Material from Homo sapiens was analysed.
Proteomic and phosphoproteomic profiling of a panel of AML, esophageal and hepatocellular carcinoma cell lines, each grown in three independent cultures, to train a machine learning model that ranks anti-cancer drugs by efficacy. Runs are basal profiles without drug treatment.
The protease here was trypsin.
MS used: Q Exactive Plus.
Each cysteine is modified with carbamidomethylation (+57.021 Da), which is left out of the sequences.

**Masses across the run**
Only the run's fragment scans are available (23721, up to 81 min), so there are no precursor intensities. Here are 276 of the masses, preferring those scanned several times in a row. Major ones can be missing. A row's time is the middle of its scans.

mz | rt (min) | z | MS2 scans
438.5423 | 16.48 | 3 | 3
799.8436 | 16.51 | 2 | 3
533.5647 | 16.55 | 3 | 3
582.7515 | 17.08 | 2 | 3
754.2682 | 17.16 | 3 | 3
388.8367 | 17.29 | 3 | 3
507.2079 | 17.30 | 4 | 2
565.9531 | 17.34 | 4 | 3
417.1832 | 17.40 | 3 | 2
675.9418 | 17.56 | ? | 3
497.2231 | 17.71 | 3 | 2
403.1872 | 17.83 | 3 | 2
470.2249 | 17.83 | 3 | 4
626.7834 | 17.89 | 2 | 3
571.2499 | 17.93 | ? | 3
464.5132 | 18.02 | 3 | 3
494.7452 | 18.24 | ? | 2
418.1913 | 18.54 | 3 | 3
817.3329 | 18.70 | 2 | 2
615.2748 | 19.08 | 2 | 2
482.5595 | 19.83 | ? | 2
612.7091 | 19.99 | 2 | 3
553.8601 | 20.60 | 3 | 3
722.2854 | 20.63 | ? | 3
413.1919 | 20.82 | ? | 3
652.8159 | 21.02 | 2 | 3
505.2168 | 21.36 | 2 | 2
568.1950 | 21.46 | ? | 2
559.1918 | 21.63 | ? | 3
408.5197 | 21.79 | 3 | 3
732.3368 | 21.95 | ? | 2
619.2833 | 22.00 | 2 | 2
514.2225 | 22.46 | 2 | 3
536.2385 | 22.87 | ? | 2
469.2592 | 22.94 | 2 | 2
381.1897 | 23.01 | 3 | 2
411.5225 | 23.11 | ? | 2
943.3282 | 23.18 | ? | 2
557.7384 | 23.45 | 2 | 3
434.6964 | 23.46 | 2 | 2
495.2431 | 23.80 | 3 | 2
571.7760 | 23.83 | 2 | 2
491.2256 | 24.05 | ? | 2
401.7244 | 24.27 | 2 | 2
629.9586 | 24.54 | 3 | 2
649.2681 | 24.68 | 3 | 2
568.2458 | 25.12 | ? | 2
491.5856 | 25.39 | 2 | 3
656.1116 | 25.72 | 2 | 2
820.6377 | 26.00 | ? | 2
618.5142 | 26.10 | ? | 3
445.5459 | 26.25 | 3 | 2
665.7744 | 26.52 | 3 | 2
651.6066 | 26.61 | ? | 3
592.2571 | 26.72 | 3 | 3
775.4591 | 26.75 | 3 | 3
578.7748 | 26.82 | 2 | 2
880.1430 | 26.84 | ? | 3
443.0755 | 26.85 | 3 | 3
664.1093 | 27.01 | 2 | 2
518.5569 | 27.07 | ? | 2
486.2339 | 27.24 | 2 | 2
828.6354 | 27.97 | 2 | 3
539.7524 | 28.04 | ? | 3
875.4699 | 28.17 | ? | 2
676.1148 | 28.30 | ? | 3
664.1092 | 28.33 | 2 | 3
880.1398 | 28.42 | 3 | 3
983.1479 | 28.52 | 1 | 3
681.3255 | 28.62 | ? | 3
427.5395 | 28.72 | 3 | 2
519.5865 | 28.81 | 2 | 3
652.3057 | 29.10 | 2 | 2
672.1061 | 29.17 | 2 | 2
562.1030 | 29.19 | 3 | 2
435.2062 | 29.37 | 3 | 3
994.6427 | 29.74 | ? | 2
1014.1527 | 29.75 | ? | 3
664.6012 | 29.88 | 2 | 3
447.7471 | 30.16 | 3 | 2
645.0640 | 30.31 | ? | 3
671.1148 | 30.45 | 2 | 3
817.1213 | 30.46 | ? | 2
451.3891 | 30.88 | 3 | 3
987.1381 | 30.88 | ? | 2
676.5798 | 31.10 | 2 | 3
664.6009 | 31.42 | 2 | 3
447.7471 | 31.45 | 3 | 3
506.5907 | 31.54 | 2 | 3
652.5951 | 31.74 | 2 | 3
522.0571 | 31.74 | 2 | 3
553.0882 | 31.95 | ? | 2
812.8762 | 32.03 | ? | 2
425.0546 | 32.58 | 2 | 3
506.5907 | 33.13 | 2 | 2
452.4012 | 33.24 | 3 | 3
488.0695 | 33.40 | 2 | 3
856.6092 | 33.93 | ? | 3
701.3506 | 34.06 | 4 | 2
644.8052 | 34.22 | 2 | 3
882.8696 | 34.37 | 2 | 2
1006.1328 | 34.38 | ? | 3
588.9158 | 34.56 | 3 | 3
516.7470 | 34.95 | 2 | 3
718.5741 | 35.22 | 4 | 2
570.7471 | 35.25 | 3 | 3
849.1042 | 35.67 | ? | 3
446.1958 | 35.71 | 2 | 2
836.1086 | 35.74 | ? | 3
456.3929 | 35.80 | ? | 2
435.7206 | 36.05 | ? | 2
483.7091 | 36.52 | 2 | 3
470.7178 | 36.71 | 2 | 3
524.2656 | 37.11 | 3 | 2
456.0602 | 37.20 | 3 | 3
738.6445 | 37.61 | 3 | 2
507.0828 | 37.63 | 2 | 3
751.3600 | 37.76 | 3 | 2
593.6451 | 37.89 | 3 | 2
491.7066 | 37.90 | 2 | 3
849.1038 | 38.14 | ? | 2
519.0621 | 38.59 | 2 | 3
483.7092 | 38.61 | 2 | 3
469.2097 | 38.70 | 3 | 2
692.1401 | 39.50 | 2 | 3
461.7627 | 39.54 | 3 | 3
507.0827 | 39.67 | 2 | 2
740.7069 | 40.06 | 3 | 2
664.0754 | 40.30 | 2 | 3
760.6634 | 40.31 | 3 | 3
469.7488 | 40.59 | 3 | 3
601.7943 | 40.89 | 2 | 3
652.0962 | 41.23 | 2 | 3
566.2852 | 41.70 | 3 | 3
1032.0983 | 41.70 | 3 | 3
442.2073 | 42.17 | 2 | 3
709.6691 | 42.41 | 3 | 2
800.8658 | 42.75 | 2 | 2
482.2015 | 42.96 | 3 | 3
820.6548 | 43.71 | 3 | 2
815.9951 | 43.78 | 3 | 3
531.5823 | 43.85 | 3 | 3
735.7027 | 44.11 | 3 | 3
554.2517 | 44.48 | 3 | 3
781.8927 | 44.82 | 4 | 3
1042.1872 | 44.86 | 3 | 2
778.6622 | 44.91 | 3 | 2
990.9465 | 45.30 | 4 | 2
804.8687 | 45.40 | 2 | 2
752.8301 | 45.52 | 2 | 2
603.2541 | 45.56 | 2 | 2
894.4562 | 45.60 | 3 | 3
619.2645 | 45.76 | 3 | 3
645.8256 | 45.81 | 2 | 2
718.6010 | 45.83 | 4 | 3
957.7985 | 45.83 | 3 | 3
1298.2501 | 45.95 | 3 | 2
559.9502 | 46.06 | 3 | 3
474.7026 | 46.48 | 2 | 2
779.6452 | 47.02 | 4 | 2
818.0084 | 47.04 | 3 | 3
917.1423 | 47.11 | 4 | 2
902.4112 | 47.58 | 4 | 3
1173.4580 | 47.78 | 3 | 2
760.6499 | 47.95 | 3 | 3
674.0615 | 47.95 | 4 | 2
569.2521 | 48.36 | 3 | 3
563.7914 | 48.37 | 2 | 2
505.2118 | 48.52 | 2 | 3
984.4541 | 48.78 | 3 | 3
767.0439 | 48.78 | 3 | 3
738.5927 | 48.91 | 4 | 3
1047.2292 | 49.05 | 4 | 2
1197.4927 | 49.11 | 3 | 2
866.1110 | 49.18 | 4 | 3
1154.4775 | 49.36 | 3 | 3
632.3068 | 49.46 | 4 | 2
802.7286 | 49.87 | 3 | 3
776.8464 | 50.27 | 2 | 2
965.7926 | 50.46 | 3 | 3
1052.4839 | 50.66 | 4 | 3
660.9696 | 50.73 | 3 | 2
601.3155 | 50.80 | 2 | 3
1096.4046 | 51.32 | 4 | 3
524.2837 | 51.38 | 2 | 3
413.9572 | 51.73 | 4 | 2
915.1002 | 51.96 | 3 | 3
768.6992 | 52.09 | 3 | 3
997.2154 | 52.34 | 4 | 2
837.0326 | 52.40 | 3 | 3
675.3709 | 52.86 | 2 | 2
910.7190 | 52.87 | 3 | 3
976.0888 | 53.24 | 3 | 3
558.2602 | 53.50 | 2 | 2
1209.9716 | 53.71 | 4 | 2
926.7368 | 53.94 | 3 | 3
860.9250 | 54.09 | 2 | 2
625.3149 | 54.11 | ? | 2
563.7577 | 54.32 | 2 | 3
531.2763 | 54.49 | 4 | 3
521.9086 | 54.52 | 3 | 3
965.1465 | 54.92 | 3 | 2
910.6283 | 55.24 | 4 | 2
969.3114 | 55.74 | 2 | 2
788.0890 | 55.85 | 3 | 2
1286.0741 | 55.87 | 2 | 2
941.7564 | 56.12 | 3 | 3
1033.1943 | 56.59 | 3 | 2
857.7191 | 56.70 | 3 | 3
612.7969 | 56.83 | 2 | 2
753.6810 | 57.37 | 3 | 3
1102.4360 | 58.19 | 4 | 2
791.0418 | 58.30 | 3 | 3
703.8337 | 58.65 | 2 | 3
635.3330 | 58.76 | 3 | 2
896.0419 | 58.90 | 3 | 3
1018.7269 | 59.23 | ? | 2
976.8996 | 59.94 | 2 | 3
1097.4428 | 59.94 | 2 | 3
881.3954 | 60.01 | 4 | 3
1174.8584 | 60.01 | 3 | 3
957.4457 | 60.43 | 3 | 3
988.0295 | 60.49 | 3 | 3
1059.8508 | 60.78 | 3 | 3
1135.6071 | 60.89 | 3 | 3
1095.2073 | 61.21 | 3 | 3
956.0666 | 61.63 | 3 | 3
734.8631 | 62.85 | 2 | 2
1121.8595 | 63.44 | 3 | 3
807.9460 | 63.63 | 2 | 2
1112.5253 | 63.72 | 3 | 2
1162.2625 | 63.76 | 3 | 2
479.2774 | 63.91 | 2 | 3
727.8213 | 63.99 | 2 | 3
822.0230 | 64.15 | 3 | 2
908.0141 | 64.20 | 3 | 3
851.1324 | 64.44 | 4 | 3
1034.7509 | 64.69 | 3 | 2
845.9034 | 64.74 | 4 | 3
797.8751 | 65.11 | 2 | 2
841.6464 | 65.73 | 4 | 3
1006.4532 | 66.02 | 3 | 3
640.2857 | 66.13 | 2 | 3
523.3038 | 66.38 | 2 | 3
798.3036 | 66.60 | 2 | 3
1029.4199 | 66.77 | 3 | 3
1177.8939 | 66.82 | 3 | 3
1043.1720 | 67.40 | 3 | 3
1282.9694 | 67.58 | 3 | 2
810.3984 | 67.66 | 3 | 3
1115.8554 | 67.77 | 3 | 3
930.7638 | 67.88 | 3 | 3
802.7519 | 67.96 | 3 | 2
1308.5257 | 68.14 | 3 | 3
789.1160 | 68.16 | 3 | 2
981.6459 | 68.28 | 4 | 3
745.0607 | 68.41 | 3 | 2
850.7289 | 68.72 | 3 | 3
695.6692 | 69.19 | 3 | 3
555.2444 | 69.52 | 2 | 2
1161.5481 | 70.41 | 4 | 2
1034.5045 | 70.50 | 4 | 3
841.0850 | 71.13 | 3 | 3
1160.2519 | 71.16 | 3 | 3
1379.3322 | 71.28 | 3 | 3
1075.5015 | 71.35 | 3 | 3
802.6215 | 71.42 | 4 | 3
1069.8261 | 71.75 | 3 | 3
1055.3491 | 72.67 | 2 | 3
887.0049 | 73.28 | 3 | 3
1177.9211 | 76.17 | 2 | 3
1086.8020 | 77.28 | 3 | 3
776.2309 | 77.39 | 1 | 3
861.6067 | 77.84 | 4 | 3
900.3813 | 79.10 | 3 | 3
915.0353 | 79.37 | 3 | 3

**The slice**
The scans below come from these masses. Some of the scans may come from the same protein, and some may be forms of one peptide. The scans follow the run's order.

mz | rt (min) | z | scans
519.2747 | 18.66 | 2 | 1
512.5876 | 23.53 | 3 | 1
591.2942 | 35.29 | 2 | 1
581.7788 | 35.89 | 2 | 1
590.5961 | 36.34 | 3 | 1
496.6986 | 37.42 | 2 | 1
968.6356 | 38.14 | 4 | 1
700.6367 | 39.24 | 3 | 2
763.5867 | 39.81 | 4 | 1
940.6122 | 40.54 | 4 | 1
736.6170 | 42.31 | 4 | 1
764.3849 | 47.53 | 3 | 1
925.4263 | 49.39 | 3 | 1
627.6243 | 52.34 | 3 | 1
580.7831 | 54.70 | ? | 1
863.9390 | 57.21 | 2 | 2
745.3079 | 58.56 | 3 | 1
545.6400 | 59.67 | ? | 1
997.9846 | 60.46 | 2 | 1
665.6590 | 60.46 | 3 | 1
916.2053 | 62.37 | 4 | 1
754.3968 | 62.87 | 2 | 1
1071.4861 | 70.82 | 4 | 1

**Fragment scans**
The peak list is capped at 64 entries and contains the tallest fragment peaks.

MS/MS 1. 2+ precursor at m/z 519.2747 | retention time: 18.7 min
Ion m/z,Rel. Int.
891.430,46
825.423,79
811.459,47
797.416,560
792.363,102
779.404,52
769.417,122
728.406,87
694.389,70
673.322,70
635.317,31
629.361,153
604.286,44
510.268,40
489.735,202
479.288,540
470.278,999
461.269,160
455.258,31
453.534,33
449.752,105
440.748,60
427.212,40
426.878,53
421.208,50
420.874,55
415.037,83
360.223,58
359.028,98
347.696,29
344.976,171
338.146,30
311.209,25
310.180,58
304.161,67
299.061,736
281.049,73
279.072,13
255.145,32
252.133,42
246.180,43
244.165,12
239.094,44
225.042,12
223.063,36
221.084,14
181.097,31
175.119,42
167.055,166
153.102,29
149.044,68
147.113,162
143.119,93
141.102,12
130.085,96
Candidates, best first:
* FVLCGTNVK: outside chance
Protein: Signal transducer and activator of transcription 4 (STAT4, Q14765), if the peptide is right
What each peak is:
130.085 → y1-NH3
147.113 → y1
246.180 → y2
360.223 → b3
461.269 → y4
510.268 → parent-H2O^2
792.363 → b7
891.430 → b8

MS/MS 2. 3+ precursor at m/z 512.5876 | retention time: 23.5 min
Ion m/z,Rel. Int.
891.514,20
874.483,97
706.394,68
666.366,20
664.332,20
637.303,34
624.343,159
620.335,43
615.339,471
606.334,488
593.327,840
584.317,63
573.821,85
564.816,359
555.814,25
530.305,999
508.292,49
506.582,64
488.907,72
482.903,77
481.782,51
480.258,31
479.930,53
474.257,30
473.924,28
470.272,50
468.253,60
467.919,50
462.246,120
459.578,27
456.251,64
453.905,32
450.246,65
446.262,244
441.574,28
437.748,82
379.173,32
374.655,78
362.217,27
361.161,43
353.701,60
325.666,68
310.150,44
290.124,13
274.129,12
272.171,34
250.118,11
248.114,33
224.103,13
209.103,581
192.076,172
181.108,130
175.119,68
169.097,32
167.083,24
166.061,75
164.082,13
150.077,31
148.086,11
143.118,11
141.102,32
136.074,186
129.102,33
Candidates, best first:
* AHTS[+79.9663]PAPAPRPTPR: secure
Protein: Arf-GAP with Rho-GAP domain, ANK repeat and PH domain-containing protein 1 (ARAP1, Q96P48)
What each peak is:
141.102 → internal PA-CO
169.097 → internal PA
175.119 → y1
181.108 → a2
209.103 → b2
272.171 → y2
310.150 → b3
353.701 → y6-NH3^2
362.217 → y6^2
379.173 → b4-H3PO4
437.748 → y8-NH3^2
446.262 → y8^2
470.272 → y4
479.930 → parent-H3PO4^3
481.782 → y9^2
488.907 → y13^3
506.582 → parent-H2O^3
530.305 → y10^2
564.816 → y11-H3PO4^2
615.339 → y12-H3PO4^2
664.332 → y12^2
706.394 → y6-NH3
874.483 → y8-NH3
891.514 → y8

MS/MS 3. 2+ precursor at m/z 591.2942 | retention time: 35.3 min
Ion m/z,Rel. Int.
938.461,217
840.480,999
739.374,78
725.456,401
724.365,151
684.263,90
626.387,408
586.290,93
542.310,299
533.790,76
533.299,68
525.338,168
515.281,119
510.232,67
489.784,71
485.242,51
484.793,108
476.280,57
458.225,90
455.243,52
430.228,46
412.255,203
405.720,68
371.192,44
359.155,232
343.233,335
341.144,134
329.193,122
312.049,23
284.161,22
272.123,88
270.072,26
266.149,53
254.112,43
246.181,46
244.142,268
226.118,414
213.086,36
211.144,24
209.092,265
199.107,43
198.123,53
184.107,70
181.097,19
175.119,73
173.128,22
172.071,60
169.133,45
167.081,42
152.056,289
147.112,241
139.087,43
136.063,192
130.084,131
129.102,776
Candidates, best first:
* DKDVTLS[+79.9663]PVK: secure
Protein: Biorientation of chromosomes in cell division protein 1-like 1 (BOD1L1, Q8NFC6)
What each peak is:
129.102 → y1-H2O
130.084 → y1-NH3
147.112 → y1
226.118 → b2-H2O
246.181 → y2
341.144 → b3-H2O
343.233 → y3
359.155 → b3
371.192 → b7-H3PO4^2
412.255 → y4-H3PO4
430.228 → a4
458.225 → b4
484.793 → y9-H3PO4^2
510.232 → y4
525.338 → y5-H3PO4
542.310 → parent-H3PO4^2
626.387 → y6-H3PO4
724.365 → y6
725.456 → y7-H3PO4
840.480 → y8-H3PO4
938.461 → y8

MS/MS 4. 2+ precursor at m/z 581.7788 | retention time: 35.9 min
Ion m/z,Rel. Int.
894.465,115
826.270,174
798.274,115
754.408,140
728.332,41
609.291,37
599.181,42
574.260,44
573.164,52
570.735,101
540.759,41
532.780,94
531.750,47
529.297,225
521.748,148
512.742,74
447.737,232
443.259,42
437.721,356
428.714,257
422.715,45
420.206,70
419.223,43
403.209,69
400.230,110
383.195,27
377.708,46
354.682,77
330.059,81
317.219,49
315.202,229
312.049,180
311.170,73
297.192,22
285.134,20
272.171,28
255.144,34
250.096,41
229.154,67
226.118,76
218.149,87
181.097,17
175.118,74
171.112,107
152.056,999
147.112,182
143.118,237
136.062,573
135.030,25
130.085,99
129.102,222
Candidates, best first:
* GIGT[+79.9663]PQPDVAK: secure
Protein: Zinc fingers and homeoboxes protein 2 (ZHX2, Q9Y6X8)
What each peak is:
129.102 → y1-H2O
130.085 → y1-NH3
143.118 → a2
147.112 → y1
171.112 → b2
218.149 → y2
311.170 → b4-H3PO4
317.219 → y3
377.708 → y7^2
419.223 → y8-H3PO4^2
447.737 → y9-H3PO4^2
529.297 → y5
754.408 → y7
894.465 → y9-H3PO4

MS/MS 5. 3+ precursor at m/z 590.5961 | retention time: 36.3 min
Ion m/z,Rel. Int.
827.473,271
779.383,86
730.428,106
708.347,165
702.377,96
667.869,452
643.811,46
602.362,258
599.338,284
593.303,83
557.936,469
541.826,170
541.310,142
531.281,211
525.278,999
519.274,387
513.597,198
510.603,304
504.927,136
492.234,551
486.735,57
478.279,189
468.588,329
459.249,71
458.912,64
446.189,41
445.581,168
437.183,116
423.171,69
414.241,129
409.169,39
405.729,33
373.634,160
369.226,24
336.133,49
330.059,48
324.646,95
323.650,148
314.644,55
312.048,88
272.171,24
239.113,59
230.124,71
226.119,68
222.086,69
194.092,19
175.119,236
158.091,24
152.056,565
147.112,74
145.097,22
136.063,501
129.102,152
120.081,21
Candidates, best first:
* S[+79.9663]TS[+79.9663]HDRVPQSVQIR: favoured
* ST[+79.9663]S[+79.9663]HDRVPQSVQIR: outside chance
* S[+79.9663]T[+79.9663]SHDRVPQSVQIR: outside chance
The site of the modification is ambiguous.
Protein: Rho GTPase-activating protein 21 (ARHGAP21, Q5T5U3)
What each peak is, assuming the first:
158.091 → y1-NH3
175.119 → y1
373.634 → b6-H3PO4^2
405.729 → y7-NH3^2
414.241 → y7^2
423.171 → b7-H3PO4^2
445.581 → y11^3
541.826 → y9^2
557.936 → parent-H3PO4^3
599.338 → y10^2
602.362 → y5
667.869 → y11^2
702.377 → y12-H3PO4^2
730.428 → y6
827.473 → y7

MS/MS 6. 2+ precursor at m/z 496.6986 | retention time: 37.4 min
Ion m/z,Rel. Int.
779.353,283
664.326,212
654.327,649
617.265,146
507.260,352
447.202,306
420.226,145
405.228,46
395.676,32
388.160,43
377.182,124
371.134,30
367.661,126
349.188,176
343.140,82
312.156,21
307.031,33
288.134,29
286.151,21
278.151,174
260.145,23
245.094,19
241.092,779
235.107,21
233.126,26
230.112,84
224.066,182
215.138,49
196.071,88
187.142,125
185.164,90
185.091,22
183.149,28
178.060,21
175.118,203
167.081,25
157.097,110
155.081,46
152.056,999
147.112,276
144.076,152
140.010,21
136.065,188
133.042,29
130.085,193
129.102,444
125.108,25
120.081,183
Candidates, best first:
* S[+79.9663]GNFSAAMK: secure
Protein: Protein SON (SON, P18583)
What each peak is:
120.081 → F immonium
129.102 → y1-H2O
130.085 → y1-NH3
140.010 → a1
147.112 → y1
230.112 → internal SAA
235.107 → internal FS
241.092 → b3-H3PO4
278.151 → y2
349.188 → y3
377.182 → internal FSAA
388.160 → b4-H3PO4
420.226 → y4
507.260 → y5
617.265 → b7-H3PO4
654.327 → y6

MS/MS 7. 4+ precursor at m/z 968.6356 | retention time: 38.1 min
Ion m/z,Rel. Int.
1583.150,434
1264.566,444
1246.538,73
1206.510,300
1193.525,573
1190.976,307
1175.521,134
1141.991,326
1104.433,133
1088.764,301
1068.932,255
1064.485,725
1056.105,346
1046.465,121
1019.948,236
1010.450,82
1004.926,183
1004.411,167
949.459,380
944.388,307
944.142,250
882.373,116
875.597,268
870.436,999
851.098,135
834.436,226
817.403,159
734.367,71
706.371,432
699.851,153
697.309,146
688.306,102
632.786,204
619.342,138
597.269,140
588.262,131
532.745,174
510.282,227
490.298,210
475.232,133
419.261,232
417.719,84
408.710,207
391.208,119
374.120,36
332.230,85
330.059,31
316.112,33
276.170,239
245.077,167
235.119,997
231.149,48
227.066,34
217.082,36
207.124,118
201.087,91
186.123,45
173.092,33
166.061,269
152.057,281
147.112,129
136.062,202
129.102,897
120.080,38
Candidates, best first:
* FKPHPSNMMSKLS[+79.9663]S[+79.9663]EDEEEDEAEDDQSEASGKK: outside chance
* FKPHPS[+79.9663]NMMSKLSS[+79.9663]EDEEEDEAEDDQSEASGKK: outside chance
* FKPHPSNMMS[+79.9663]KLSS[+79.9663]EDEEEDEAEDDQSEASGKK: outside chance
* FKPHPS[+79.9663]NMMSKLS[+79.9663]SEDEEEDEAEDDQSEASGKK: outside chance
The site of the modification is ambiguous.
Protein: Neuroguidin (NGDN, Q8NEJ9)
What each peak is, assuming the first:
120.080 → F immonium
129.102 → y1-H2O
147.112 → y1
173.092 → internal EA-CO
186.123 → internal GK
201.087 → internal EA
207.124 → internal PH-CO
217.082 → internal SE
227.066 → internal ED-H2O
235.119 → internal PH
245.077 → internal ED
276.170 → b2
316.112 → internal DEA
332.230 → y3
374.120 → internal EDE
408.710 → y8-H2O^2
417.719 → y8^2
419.261 → y4
475.232 → y9^2
490.298 → y5
510.282 → b4
532.745 → y10^2
588.262 → y11-H2O^2
597.269 → y11^2
619.342 → y6
632.786 → y12^2
688.306 → y13-H2O^2
697.309 → y13^2
699.851 → b12^2
706.371 → y7
734.367 → b13-H3PO4^2
817.403 → y8-NH3
834.436 → y8
944.142 → parent-H3PO4^4
944.388 → parent-H3PO4^4+i
949.459 → y9
1004.411 → b17-H3PO4^2
1046.465 → y10-H2O
1064.485 → y10
1068.932 → b18-H3PO4^2
1175.521 → y11-H2O
1190.976 → b20-H3PO4^2
1193.525 → y11
1264.566 → y12

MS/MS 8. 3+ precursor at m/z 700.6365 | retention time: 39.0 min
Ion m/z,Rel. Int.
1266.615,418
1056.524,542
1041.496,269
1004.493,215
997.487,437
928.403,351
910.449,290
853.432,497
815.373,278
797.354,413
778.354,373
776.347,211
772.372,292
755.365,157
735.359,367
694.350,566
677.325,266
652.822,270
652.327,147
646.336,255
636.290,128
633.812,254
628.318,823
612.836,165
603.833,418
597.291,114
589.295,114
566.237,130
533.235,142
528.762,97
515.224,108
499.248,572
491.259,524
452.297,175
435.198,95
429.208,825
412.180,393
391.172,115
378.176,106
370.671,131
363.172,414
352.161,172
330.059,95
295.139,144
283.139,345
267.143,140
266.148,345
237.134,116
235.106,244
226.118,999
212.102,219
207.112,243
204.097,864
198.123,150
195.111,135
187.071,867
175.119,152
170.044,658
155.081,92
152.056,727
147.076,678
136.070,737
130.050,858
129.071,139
Candidates, best first:
* YAQTS[+79.9663]PQGMPQHPPAPQGQ: probable
* YAQT[+79.9663]SPQGMPQHPPAPQGQ: outside chance
The site of the modification is ambiguous.
Protein: Far upstream element-binding protein 1 (FUBP1, Q96AE4)
What each peak is, assuming the first:
130.050 → y1-NH3
147.076 → y1
187.071 → y2-NH3
204.097 → y2
207.112 → a2
235.106 → b2
266.148 → internal PPA
283.139 → internal PQG
363.172 → b3
412.180 → y4-NH3
429.208 → y4
491.259 → internal PPAPQ
528.762 → y10^2
533.235 → b5-H3PO4
597.291 → y6
628.318 → internal PQHPPA
677.325 → y7-NH3
694.350 → y7
735.359 → y14^2
815.373 → b8-H3PO4
1056.524 → y10

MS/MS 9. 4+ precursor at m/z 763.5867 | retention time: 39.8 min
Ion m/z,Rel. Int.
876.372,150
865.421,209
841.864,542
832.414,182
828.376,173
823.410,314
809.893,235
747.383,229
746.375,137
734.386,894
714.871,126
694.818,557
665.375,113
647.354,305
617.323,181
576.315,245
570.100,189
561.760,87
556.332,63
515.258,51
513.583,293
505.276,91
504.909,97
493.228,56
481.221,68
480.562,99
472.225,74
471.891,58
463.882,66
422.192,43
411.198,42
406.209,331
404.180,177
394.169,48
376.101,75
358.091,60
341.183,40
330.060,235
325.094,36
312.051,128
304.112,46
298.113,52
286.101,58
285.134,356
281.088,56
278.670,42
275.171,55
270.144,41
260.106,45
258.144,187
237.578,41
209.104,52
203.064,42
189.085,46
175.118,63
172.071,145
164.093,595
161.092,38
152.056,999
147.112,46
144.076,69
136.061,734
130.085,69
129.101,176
Candidates, best first:
* HFHASQCPRPTS[+79.9663]PVSTDSNMSAAVMQK: favoured
* HFHAS[+79.9663]QCPRPTSPVSTDSNMSAAVMQK: outside chance
* HFHASQCPRPT[+79.9663]SPVSTDSNMSAAVMQK: outside chance
The site of the modification is ambiguous.
Protein: Roundabout homolog 1 (ROBO1, Q9Y6N7)
What each peak is, assuming the first:
129.101 → y1-H2O
130.085 → y1-NH3
147.112 → y1
258.144 → y2-NH3
275.171 → y2
285.134 → b2
286.101 → internal STD-H2O
304.112 → internal STD
404.180 → b3-H2O
406.209 → y3
422.192 → b3
493.228 → b4
505.276 → y4
576.315 → y5
647.354 → y6
694.818 → b12-H3PO4^2
734.386 → y7
841.864 → b14^2
865.421 → y8
876.372 → b15-H2O^2

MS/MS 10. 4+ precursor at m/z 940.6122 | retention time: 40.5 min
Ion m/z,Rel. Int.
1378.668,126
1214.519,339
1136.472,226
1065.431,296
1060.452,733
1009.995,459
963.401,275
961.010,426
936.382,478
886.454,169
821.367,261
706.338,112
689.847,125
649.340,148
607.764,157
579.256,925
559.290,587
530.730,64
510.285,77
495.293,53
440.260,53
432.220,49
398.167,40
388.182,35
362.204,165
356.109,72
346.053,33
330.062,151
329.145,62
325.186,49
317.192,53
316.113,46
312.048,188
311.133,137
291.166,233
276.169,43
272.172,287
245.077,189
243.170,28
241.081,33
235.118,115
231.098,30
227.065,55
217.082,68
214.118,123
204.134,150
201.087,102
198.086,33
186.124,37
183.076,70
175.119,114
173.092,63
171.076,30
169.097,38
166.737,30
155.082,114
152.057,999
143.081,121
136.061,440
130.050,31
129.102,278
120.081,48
Candidates, best first:
* FKPHPS[+79.9663]NM[+15.9949]MSKLS[+79.9663]SEDEEEDEAEDDQSEASGK: outside chance
* FKPHPS[+79.9663]NMM[+15.9949]S[+79.9663]KLSSEDEEEDEAEDDQSEASGK: outside chance
* FKPHPS[+79.9663]NM[+15.9949]MSKLSS[+79.9663]EDEEEDEAEDDQSEASGK: outside chance
* FKPHPS[+79.9663]NM[+15.9949]MS[+79.9663]KLSSEDEEEDEAEDDQSEASGK: outside chance
The site of the modification is ambiguous.
Protein: Neuroguidin (NGDN, Q8NEJ9), if the peptide is right
What each peak is, assuming the first:
120.081 → F immonium
129.102 → y1-H2O
173.092 → y4-NH3^2
186.124 → y2-H2O
204.134 → y2
276.169 → b2
291.166 → y3
362.204 → y4
510.285 → b4
706.338 → y7
821.367 → y8
936.382 → y9
1065.431 → y10
1136.472 → y11

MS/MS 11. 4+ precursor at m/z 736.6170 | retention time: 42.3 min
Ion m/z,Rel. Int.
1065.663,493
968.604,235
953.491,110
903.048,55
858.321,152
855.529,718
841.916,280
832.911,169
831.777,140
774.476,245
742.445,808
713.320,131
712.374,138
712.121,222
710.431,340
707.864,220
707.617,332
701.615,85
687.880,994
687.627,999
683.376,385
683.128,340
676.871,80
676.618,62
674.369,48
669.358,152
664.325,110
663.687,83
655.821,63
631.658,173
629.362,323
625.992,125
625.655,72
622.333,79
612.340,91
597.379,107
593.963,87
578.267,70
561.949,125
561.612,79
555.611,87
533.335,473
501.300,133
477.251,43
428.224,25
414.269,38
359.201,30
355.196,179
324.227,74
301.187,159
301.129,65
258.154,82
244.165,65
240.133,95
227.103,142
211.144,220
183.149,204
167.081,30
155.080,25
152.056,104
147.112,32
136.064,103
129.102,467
Candidates, best first:
* TRTS[+79.9663]S[+79.9663]SETEEKKPEKPLILQSLGPK: outside chance
* TRTS[+79.9663]SS[+79.9663]ETEEKKPEKPLILQSLGPK: outside chance
* TRTSS[+79.9663]S[+79.9663]ETEEKKPEKPLILQSLGPK: outside chance
* TRTS[+79.9663]SSET[+79.9663]EEKKPEKPLILQSLGPK: outside chance
The site of the modification is ambiguous.
Protein: CD2-associated protein (CD2AP, Q9Y5K6), if the peptide is right
What each peak is, assuming the first:
129.102 → y1-H2O
147.112 → y1
244.165 → y2
258.154 → b2
301.187 → y3
324.227 → internal PLI
355.196 → internal KPE
359.201 → b3
414.269 → y4
428.224 → b4-H3PO4
501.300 → y5
533.335 → y10^2
597.379 → y11^2
612.340 → y6-NH3
629.362 → y6
710.431 → y13^2
712.121 → parent-H3PO4^4
712.374 → parent-H3PO4^4+i
742.445 → y7
774.476 → y14^2
855.529 → y8
903.048 → y16^2
968.604 → y9
1065.663 → y10

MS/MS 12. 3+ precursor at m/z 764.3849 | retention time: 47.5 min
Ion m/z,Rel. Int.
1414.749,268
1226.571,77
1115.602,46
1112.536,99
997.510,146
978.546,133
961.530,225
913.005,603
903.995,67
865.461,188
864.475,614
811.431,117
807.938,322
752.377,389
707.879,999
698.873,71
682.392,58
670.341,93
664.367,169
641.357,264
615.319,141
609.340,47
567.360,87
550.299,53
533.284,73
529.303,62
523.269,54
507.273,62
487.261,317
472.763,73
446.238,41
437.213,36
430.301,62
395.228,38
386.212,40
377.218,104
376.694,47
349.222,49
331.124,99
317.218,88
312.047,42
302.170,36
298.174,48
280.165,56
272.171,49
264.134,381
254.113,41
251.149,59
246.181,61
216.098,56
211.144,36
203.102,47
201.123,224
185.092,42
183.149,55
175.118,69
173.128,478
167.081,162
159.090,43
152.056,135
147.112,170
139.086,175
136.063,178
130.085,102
Candidates, best first:
* TTS[+79.9663]PPLSIPTTHLIHQPAGSR: favoured
* TT[+79.9663]SPPLSIPTTHLIHQPAGSR: outside chance
* T[+79.9663]TSPPLSIPTTHLIHQPAGSR: outside chance
The site of the modification is ambiguous.
Protein: Rho GTPase-activating protein 21 (ARHGAP21, Q5T5U3)
What each peak is, assuming the first:
175.118 → y1
183.149 → internal PL-CO
185.092 → b2-H2O
203.102 → b2
211.144 → internal PL
216.098 → internal AGS
251.149 → internal HL
280.165 → internal PLS-H2O
298.174 → internal PLS
376.694 → y7^2
395.228 → internal PPLS
437.213 → internal PTTH
487.261 → y5
550.299 → internal PTTHL
615.319 → y6
641.357 → y18^3
698.873 → y13-H2O^2
707.879 → y13^2
752.377 → y7
807.938 → y15^2
864.475 → y16^2
865.461 → y8
903.995 → y17-H2O^2
913.005 → y17^2
961.530 → y18^2
978.546 → y9
1115.602 → y10
1414.749 → y13
Likely interfering peptide: SLTNDWEDHLAVK [z=2] - y1 147.112, b2 201.123, y2 246.181, b3 302.170, y3 317.218, y4 430.301, y5 567.360, y7 811.431, y8 997.510, y9 1112.536, y10 1226.571

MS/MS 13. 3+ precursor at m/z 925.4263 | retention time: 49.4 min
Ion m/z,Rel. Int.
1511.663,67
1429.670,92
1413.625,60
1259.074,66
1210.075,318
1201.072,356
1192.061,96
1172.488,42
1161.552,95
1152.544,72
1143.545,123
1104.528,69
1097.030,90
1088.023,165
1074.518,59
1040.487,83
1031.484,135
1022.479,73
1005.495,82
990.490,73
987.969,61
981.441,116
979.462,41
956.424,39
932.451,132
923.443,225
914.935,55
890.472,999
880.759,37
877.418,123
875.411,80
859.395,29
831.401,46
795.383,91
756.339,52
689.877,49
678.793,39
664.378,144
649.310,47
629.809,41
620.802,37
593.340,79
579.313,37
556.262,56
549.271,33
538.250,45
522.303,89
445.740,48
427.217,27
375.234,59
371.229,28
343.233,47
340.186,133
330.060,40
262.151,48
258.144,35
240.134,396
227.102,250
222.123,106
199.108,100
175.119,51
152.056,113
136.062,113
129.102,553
Candidates, best first:
* EKPELSEPSHLNGPSS[+79.9663]DPEAAFLSR: probable
* EKPELSEPSHLNGPS[+79.9663]SDPEAAFLSR: outside chance
The site of the modification is ambiguous.
Protein: Serine/threonine-protein kinase WNK1 (WNK1, Q9H4A3)
What each peak is, assuming the first:
175.119 → y1
199.108 → internal PE-CO
227.102 → internal PE
240.134 → b2-H2O
258.144 → b2
262.151 → y2
340.186 → internal PEL
375.234 → y3
427.217 → internal PELS
445.740 → y8^2
522.303 → y4
556.262 → internal PELSE
579.313 → b5-H2O
593.340 → y5
629.809 → y12-H3PO4^2
664.378 → y6
678.793 → y12^2
795.383 → b7-H2O
890.472 → y8
932.451 → y18-H3PO4^2
981.441 → y18^2
1005.495 → y9
1040.487 → y20-H3PO4^2
1074.518 → y10-H3PO4
1097.030 → y21-H3PO4^2
1161.552 → y11-H3PO4
1172.488 → y10
1210.075 → y23-H3PO4^2
1259.074 → y23^2
1429.670 → y14-H3PO4

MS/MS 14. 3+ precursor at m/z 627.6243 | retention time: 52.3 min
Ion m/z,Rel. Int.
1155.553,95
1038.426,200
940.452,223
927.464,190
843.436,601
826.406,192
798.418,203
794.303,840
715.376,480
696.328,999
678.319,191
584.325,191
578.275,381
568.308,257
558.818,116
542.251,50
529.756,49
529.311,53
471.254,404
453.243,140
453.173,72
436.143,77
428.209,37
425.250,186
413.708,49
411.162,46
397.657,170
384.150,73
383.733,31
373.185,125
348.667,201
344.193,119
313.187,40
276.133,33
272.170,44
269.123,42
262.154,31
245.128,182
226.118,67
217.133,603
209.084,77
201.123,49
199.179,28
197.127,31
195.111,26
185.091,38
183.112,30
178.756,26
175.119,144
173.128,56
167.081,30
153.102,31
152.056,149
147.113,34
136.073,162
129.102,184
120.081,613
Candidates, best first:
* KLNDPFQPFPGNDS[+79.9663]PK: secure
Protein: Epidermal growth factor receptor substrate 15 (EPS15, P42566)
What each peak is:
120.081 → F immonium
129.102 → y1-H2O
147.113 → y1
217.133 → internal PF-CO
226.118 → internal QP
245.128 → internal PF
269.123 → internal PGN
276.133 → internal FQ
313.187 → y3-H3PO4
348.667 → y7-H3PO4^2
373.185 → internal PFQ
384.150 → internal PGND
397.657 → y7^2
411.162 → y3
413.708 → b7-NH3^2
428.209 → y4-H3PO4
453.243 → b4-H2O
471.254 → b4
542.251 → y5-H3PO4
568.308 → b5
696.328 → y7-H3PO4
715.376 → b6
794.303 → y7
826.406 → b7-NH3
843.436 → b7
940.452 → y9-H3PO4
1038.426 → y9

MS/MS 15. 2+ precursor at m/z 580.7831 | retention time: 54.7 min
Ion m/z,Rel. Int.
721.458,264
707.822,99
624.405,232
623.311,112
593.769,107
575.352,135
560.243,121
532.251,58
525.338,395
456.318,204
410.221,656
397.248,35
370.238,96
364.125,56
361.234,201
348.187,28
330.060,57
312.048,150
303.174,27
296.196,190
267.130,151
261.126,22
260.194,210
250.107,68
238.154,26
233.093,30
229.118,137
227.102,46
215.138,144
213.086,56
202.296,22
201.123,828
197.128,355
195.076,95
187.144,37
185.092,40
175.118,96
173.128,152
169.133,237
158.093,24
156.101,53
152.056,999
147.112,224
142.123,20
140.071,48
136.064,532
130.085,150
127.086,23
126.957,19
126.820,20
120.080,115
Candidates, best first:
* [-17.0265]-QTEPVS[+79.9663]PVLK: secure
Protein: ZZ-type zinc finger-containing protein 3 (ZZZ3, Q8IYH5)
What each peak is:
130.085 → y1-NH3
147.112 → y1
185.092 → a2
195.076 → b2-H2O
213.086 → b2
260.194 → y2
361.234 → y7-H3PO4^2
364.125 → internal PVS[+79.9663]
410.221 → y7^2
456.318 → y4
525.338 → y5-H3PO4
560.243 → internal PVS[+79.9663]PV
623.311 → y5
624.405 → y6-H3PO4
721.458 → y7-H3PO4

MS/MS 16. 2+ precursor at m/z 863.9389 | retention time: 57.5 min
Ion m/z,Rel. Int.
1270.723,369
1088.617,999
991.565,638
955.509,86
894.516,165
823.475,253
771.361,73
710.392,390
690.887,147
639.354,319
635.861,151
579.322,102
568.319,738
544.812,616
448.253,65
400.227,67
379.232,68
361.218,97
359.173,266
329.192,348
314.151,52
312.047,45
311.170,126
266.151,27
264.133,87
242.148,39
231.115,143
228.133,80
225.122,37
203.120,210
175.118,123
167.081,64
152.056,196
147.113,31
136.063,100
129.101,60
Candidates, best first:
* MVQLS[+79.9663]PPALAAPAAPGR: secure
Protein: T-cell acute lymphocytic leukemia protein 1 (TAL1, P17542)
What each peak is:
175.118 → y1
203.120 → a2
228.133 → internal VQ
231.115 → b2
242.148 → internal QL
266.151 → internal PPA
311.170 → internal AAPA
329.192 → y3
359.173 → b3
379.232 → internal PPAL
400.227 → y4
544.812 → y12^2
568.319 → y6
579.322 → y13-H3PO4^2
635.861 → y14-H3PO4^2
639.354 → y7
710.392 → y8
823.475 → y9
894.516 → y10
991.565 → y11
1088.617 → y12
1270.723 → y14-H3PO4

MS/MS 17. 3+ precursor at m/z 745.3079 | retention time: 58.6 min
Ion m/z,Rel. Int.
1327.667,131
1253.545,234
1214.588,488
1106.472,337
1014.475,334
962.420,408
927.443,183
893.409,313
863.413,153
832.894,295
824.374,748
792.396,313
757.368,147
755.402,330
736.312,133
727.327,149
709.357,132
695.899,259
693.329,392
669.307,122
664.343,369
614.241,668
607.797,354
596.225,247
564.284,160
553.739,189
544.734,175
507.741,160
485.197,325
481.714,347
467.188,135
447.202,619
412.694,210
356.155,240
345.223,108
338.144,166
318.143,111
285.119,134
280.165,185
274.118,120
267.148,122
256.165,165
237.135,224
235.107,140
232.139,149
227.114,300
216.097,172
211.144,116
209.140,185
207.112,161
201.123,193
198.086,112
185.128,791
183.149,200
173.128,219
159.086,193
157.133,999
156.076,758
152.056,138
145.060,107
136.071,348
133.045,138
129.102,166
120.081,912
Candidates, best first:
* ALASNTSFFSGCS[+79.9663]PIEEEAH: probable
* ALASNTSFFS[+79.9663]GCSPIEEEAH: outside chance
The site of the modification is ambiguous.
Protein: Chromosome-associated kinesin KIF4A (KIF4A, O95239) (or a close relative)
What each peak is, assuming the first:
120.081 → F immonium
145.060 → internal SG
156.076 → y1
157.133 → a2
183.149 → internal PI-CO
185.128 → b2
198.086 → internal NT-H2O
207.112 → internal SF-CO
211.144 → internal PI
216.097 → internal NT
227.114 → y2
235.107 → internal SF
256.165 → b3
338.144 → y3-H2O
356.155 → y3
412.694 → y7^2
447.202 → y8-H3PO4^2
467.188 → y4-H2O
485.197 → y4
596.225 → y5-H2O
614.241 → y5
669.307 → internal PIEEEA
727.327 → y6
792.396 → b8
824.374 → y7
893.409 → y8-H3PO4

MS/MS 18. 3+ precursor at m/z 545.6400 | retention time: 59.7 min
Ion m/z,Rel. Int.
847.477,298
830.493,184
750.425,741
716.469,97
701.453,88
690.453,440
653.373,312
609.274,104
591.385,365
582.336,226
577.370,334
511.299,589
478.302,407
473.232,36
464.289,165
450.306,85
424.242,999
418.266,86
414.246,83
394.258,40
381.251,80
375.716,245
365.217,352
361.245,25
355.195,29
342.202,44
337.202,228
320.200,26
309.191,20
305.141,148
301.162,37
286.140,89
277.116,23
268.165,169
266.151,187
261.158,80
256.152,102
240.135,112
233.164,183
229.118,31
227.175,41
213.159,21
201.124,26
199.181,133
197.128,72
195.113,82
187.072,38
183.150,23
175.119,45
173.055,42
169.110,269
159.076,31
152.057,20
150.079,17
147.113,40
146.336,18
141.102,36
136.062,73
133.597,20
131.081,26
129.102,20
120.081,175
Candidates, best first:
* VPPAVIIPPAAPLS[+79.9663]GR: secure
Protein: Serine/threonine-protein kinase WNK1 (WNK1, Q9H4A3)
What each peak is:
175.119 → y1
195.113 → internal PP
197.128 → b2
199.181 → internal II-CO
213.159 → internal VI
227.175 → internal II
240.135 → internal PAA
256.152 → y5-H3PO4^2
266.151 → internal PPA
268.165 → internal PAV
301.162 → y3-H3PO4
305.141 → y5^2
365.217 → b4
375.716 → y8-H3PO4^2
381.251 → internal PAVI
414.246 → y4-H3PO4
424.242 → y9-H3PO4^2
464.289 → b5
473.232 → y9^2
478.302 → internal PPAVI
511.299 → y5-H3PO4
577.370 → b6
582.336 → y6-H3PO4
591.385 → internal PPAVII
609.274 → y5
653.373 → y7-H3PO4
690.453 → b7
750.425 → y8-H3PO4
847.477 → y9-H3PO4

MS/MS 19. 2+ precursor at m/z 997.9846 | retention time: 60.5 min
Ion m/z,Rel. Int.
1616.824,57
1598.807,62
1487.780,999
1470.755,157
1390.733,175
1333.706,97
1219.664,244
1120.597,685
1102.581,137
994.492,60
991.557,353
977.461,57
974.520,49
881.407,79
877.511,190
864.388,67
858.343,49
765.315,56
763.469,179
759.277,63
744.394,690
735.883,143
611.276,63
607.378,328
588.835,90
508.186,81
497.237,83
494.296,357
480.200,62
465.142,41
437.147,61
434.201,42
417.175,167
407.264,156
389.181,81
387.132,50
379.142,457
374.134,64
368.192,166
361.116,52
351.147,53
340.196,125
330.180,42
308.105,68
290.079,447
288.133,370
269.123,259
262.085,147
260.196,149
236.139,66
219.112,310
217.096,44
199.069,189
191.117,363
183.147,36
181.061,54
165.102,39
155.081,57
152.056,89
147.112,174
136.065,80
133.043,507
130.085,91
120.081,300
Candidates, best first:
* AFCEPGNVENNGVLSFIK: secure
Protein: Tyrosine--tRNA ligase, cytoplasmic (YARS1, P54577)
What each peak is:
120.081 → F immonium
130.085 → y1-NH3
133.043 → C(cam) immonium
147.112 → y1
155.081 → internal PG
191.117 → a2
219.112 → b2
260.196 → y2
262.085 → internal CE-CO
269.123 → internal PGN
290.079 → internal CE
308.105 → internal FC
351.147 → a3
368.192 → internal PGNV
379.142 → b3
387.132 → internal CEP
407.264 → y3
437.147 → internal FCE
494.296 → y4
497.237 → internal PGNVE
508.186 → b4
607.378 → y5
611.276 → internal PGNVEN
735.883 → y14-NH3^2
744.394 → y14^2
759.277 → b7-NH3
763.469 → y7
858.343 → b8-NH3
877.511 → y8
974.520 → y9-NH3
991.557 → y9
1102.581 → y10-H2O
1120.597 → y10
1219.664 → y11
1333.706 → y12
1390.733 → y13
1470.755 → y14-NH3
1487.780 → y14
1598.807 → y15-H2O
1616.824 → y15

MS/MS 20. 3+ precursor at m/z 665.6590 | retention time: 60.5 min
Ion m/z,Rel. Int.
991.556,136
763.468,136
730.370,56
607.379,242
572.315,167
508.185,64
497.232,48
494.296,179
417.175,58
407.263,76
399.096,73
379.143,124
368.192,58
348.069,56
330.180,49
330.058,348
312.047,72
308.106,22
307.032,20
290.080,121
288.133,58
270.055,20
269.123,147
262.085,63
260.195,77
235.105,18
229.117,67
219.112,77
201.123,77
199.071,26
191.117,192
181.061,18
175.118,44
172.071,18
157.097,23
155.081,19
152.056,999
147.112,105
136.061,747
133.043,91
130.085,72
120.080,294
Same neutral mass as scan 19, in a different charge state and at about the same time. The peaks in common include scan 19's b4, y1, y2, y3, y4, y5, y7 and y9.
Candidates, best first:
* AFCEPGNVENNGVLSFIK: secure
Protein: Tyrosine--tRNA ligase, cytoplasmic (YARS1, P54577)
What each peak is:
120.080 → F immonium
130.085 → y1-NH3
133.043 → C(cam) immonium
147.112 → y1
191.117 → a2
219.112 → b2
260.195 → y2
269.123 → internal PGN
368.192 → internal PGNV
379.143 → b3
407.263 → y3
494.296 → y4
497.232 → internal PGNVE
508.185 → b4
607.379 → y5
763.468 → y7
991.556 → y9

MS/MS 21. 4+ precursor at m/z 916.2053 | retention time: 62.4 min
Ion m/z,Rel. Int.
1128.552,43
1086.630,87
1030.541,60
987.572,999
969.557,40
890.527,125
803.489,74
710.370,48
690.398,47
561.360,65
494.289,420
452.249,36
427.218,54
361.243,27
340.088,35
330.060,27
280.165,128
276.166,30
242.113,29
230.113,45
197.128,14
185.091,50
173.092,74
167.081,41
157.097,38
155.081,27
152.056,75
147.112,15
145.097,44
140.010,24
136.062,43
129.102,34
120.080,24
Candidates, best first:
* TAS[+79.9663]PLPLRPDAPVEKS[+79.9663]PEETATQVPSLESLTLK: favoured
* TAS[+79.9663]PLPLRPDAPVEKSPEET[+79.9663]ATQVPSLESLTLK: outside chance
* TAS[+79.9663]PLPLRPDAPVEKSPEETAT[+79.9663]QVPSLESLTLK: outside chance
The site of the modification is ambiguous.
Protein: Chromodomain-helicase-DNA-binding protein 8 (CHD8, Q9HCK8)
What each peak is, assuming the first:
129.102 → y1-H2O
145.097 → a2
147.112 → y1
155.081 → b2-H2O
157.097 → internal PS-CO
167.081 → internal PS-H2O
173.092 → b2
185.091 → internal PS
197.128 → internal PV
230.113 → internal TQ
242.113 → b3-H3PO4
340.088 → b3
361.243 → y3
427.218 → internal PSLE
452.249 → b5-H3PO4
494.289 → y9^2
561.360 → y5
690.398 → y6
803.489 → y7
890.527 → y8
969.557 → y9-H2O
987.572 → y9
1086.630 → y10
1128.552 → b10

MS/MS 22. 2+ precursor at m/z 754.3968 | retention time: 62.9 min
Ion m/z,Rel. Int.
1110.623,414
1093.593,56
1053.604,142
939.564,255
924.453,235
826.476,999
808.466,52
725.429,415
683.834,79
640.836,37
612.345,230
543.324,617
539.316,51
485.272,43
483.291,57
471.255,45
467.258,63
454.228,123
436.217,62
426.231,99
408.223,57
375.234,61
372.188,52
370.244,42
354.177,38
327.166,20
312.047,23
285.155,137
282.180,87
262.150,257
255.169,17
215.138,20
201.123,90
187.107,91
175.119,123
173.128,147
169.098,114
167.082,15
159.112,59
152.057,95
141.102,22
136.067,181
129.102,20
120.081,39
Candidates, best first:
* VSIGNITLS[+79.9663]PAISR: secure
Protein: F-BAR domain only protein 2 (FCHO2, Q0JRZ9)
What each peak is:
159.112 → a2
169.098 → b2-H2O
173.128 → internal SI-CO
175.119 → y1
187.107 → b2
201.123 → internal SI
215.138 → internal IT
262.150 → y2
282.180 → b3-H2O
285.155 → internal IGN
372.188 → internal SIGN
375.234 → y3
454.228 → b5-NH3
471.255 → b5
543.324 → y5
612.345 → y6-H3PO4
725.429 → y7-H3PO4
826.476 → y8-H3PO4
924.453 → y8
939.564 → y9-H3PO4
1053.604 → y10-H3PO4
1110.623 → y11-H3PO4

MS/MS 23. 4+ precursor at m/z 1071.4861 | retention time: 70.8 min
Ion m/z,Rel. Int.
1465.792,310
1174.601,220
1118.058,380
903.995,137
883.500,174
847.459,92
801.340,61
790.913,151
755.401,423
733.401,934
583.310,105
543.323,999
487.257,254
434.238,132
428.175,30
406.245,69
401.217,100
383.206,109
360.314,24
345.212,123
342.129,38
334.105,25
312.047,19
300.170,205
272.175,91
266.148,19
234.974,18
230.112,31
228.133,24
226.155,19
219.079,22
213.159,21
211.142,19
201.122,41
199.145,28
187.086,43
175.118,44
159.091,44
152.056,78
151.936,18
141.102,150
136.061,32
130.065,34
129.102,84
Candidates, best first:
* LWTLSANDMEDDSMDLIDS[+79.9663]DELLDPEDLKKPDPASLR: probable
Protein: Anamorsin (CIAPIN1, Q6FI81)
What each peak is:
159.091 → W immonium
175.118 → y1
201.122 → internal LS
219.079 → internal SM
226.155 → internal KP
272.175 → a2
300.170 → b2
334.105 → internal DSM
342.129 → internal DPE
383.206 → b3-H2O
401.217 → b3
543.323 → y5
583.310 → internal PEDLK
733.401 → y13^2
755.401 → y7
790.913 → y14^2
847.459 → y15^2
883.500 → y8
903.995 → y16^2
1118.058 → y20-H3PO4^2
1174.601 → y21-H3PO4^2
1465.792 → y13

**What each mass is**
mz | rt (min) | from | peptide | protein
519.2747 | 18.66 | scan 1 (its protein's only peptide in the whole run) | FVLCGTNVK (only a guess) | STAT4, if the peptide is right (rests on one peptide)
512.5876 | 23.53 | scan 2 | AHTS[+79.9663]PAPAPRPTPR | ARAP1
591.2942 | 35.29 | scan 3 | DKDVTLS[+79.9663]PVK | BOD1L1
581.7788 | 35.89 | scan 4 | GIGT[+79.9663]PQPDVAK | ZHX2
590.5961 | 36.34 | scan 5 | S[+79.9663]TS[+79.9663]HDRVPQSVQIR (site uncertain) | ARHGAP21
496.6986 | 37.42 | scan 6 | S[+79.9663]GNFSAAMK | SON
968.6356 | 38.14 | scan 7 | FKPHPSNMMSKLS[+79.9663]S[+79.9663]EDEEEDEAEDDQSEASGKK (site uncertain) | NGDN
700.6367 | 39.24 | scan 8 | YAQTS[+79.9663]PQGMPQHPPAPQGQ (site uncertain) | FUBP1
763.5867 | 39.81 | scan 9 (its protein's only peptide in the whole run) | HFHASQCPRPTS[+79.9663]PVSTDSNMSAAVMQK (site uncertain) | ROBO1 (rests on one peptide)
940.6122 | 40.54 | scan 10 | FKPHPS[+79.9663]NM[+15.9949]MSKLS[+79.9663]SEDEEEDEAEDDQSEASGK (only a guess) | NGDN, if the peptide is right
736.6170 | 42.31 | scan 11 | TRTS[+79.9663]S[+79.9663]SETEEKKPEKPLILQSLGPK (only a guess) | CD2AP, if the peptide is right
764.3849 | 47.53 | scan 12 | TTS[+79.9663]PPLSIPTTHLIHQPAGSR (site uncertain) | ARHGAP21
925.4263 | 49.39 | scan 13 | EKPELSEPSHLNGPSS[+79.9663]DPEAAFLSR (site uncertain) | WNK1
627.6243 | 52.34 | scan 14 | KLNDPFQPFPGNDS[+79.9663]PK | EPS15
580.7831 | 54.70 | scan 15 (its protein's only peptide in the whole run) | [-17.0265]-QTEPVS[+79.9663]PVLK | ZZZ3 (rests on one peptide)
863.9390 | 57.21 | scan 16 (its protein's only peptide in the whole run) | MVQLS[+79.9663]PPALAAPAAPGR | TAL1 (rests on one peptide)
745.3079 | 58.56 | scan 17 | ALASNTSFFSGCS[+79.9663]PIEEEAH (site uncertain) | KIF4A (or a close relative)
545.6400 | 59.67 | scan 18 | VPPAVIIPPAAPLS[+79.9663]GR | WNK1
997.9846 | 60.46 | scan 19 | AFCEPGNVENNGVLSFIK | YARS1
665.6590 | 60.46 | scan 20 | AFCEPGNVENNGVLSFIK | YARS1
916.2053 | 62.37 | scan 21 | TAS[+79.9663]PLPLRPDAPVEKS[+79.9663]PEETATQVPSLESLTLK (site uncertain) | CHD8
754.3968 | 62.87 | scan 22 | VSIGNITLS[+79.9663]PAISR | FCHO2
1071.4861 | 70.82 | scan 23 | LWTLSANDMEDDSMDLIDS[+79.9663]DELLDPEDLKKPDPASLR | CIAPIN1

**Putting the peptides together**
- Scans 5 and 12: 2 peptides of Rho GTPase-activating protein 21 (ARHGAP21, Q5T5U3). These scans cover residues 317-337 and 441-454 of its 1958 residues.
- Scans 13 and 18: 2 peptides of Serine/threonine-protein kinase WNK1 (WNK1, Q9H4A3). These scans cover residues 1997-2021 and 2108-2123 of its 2382 residues.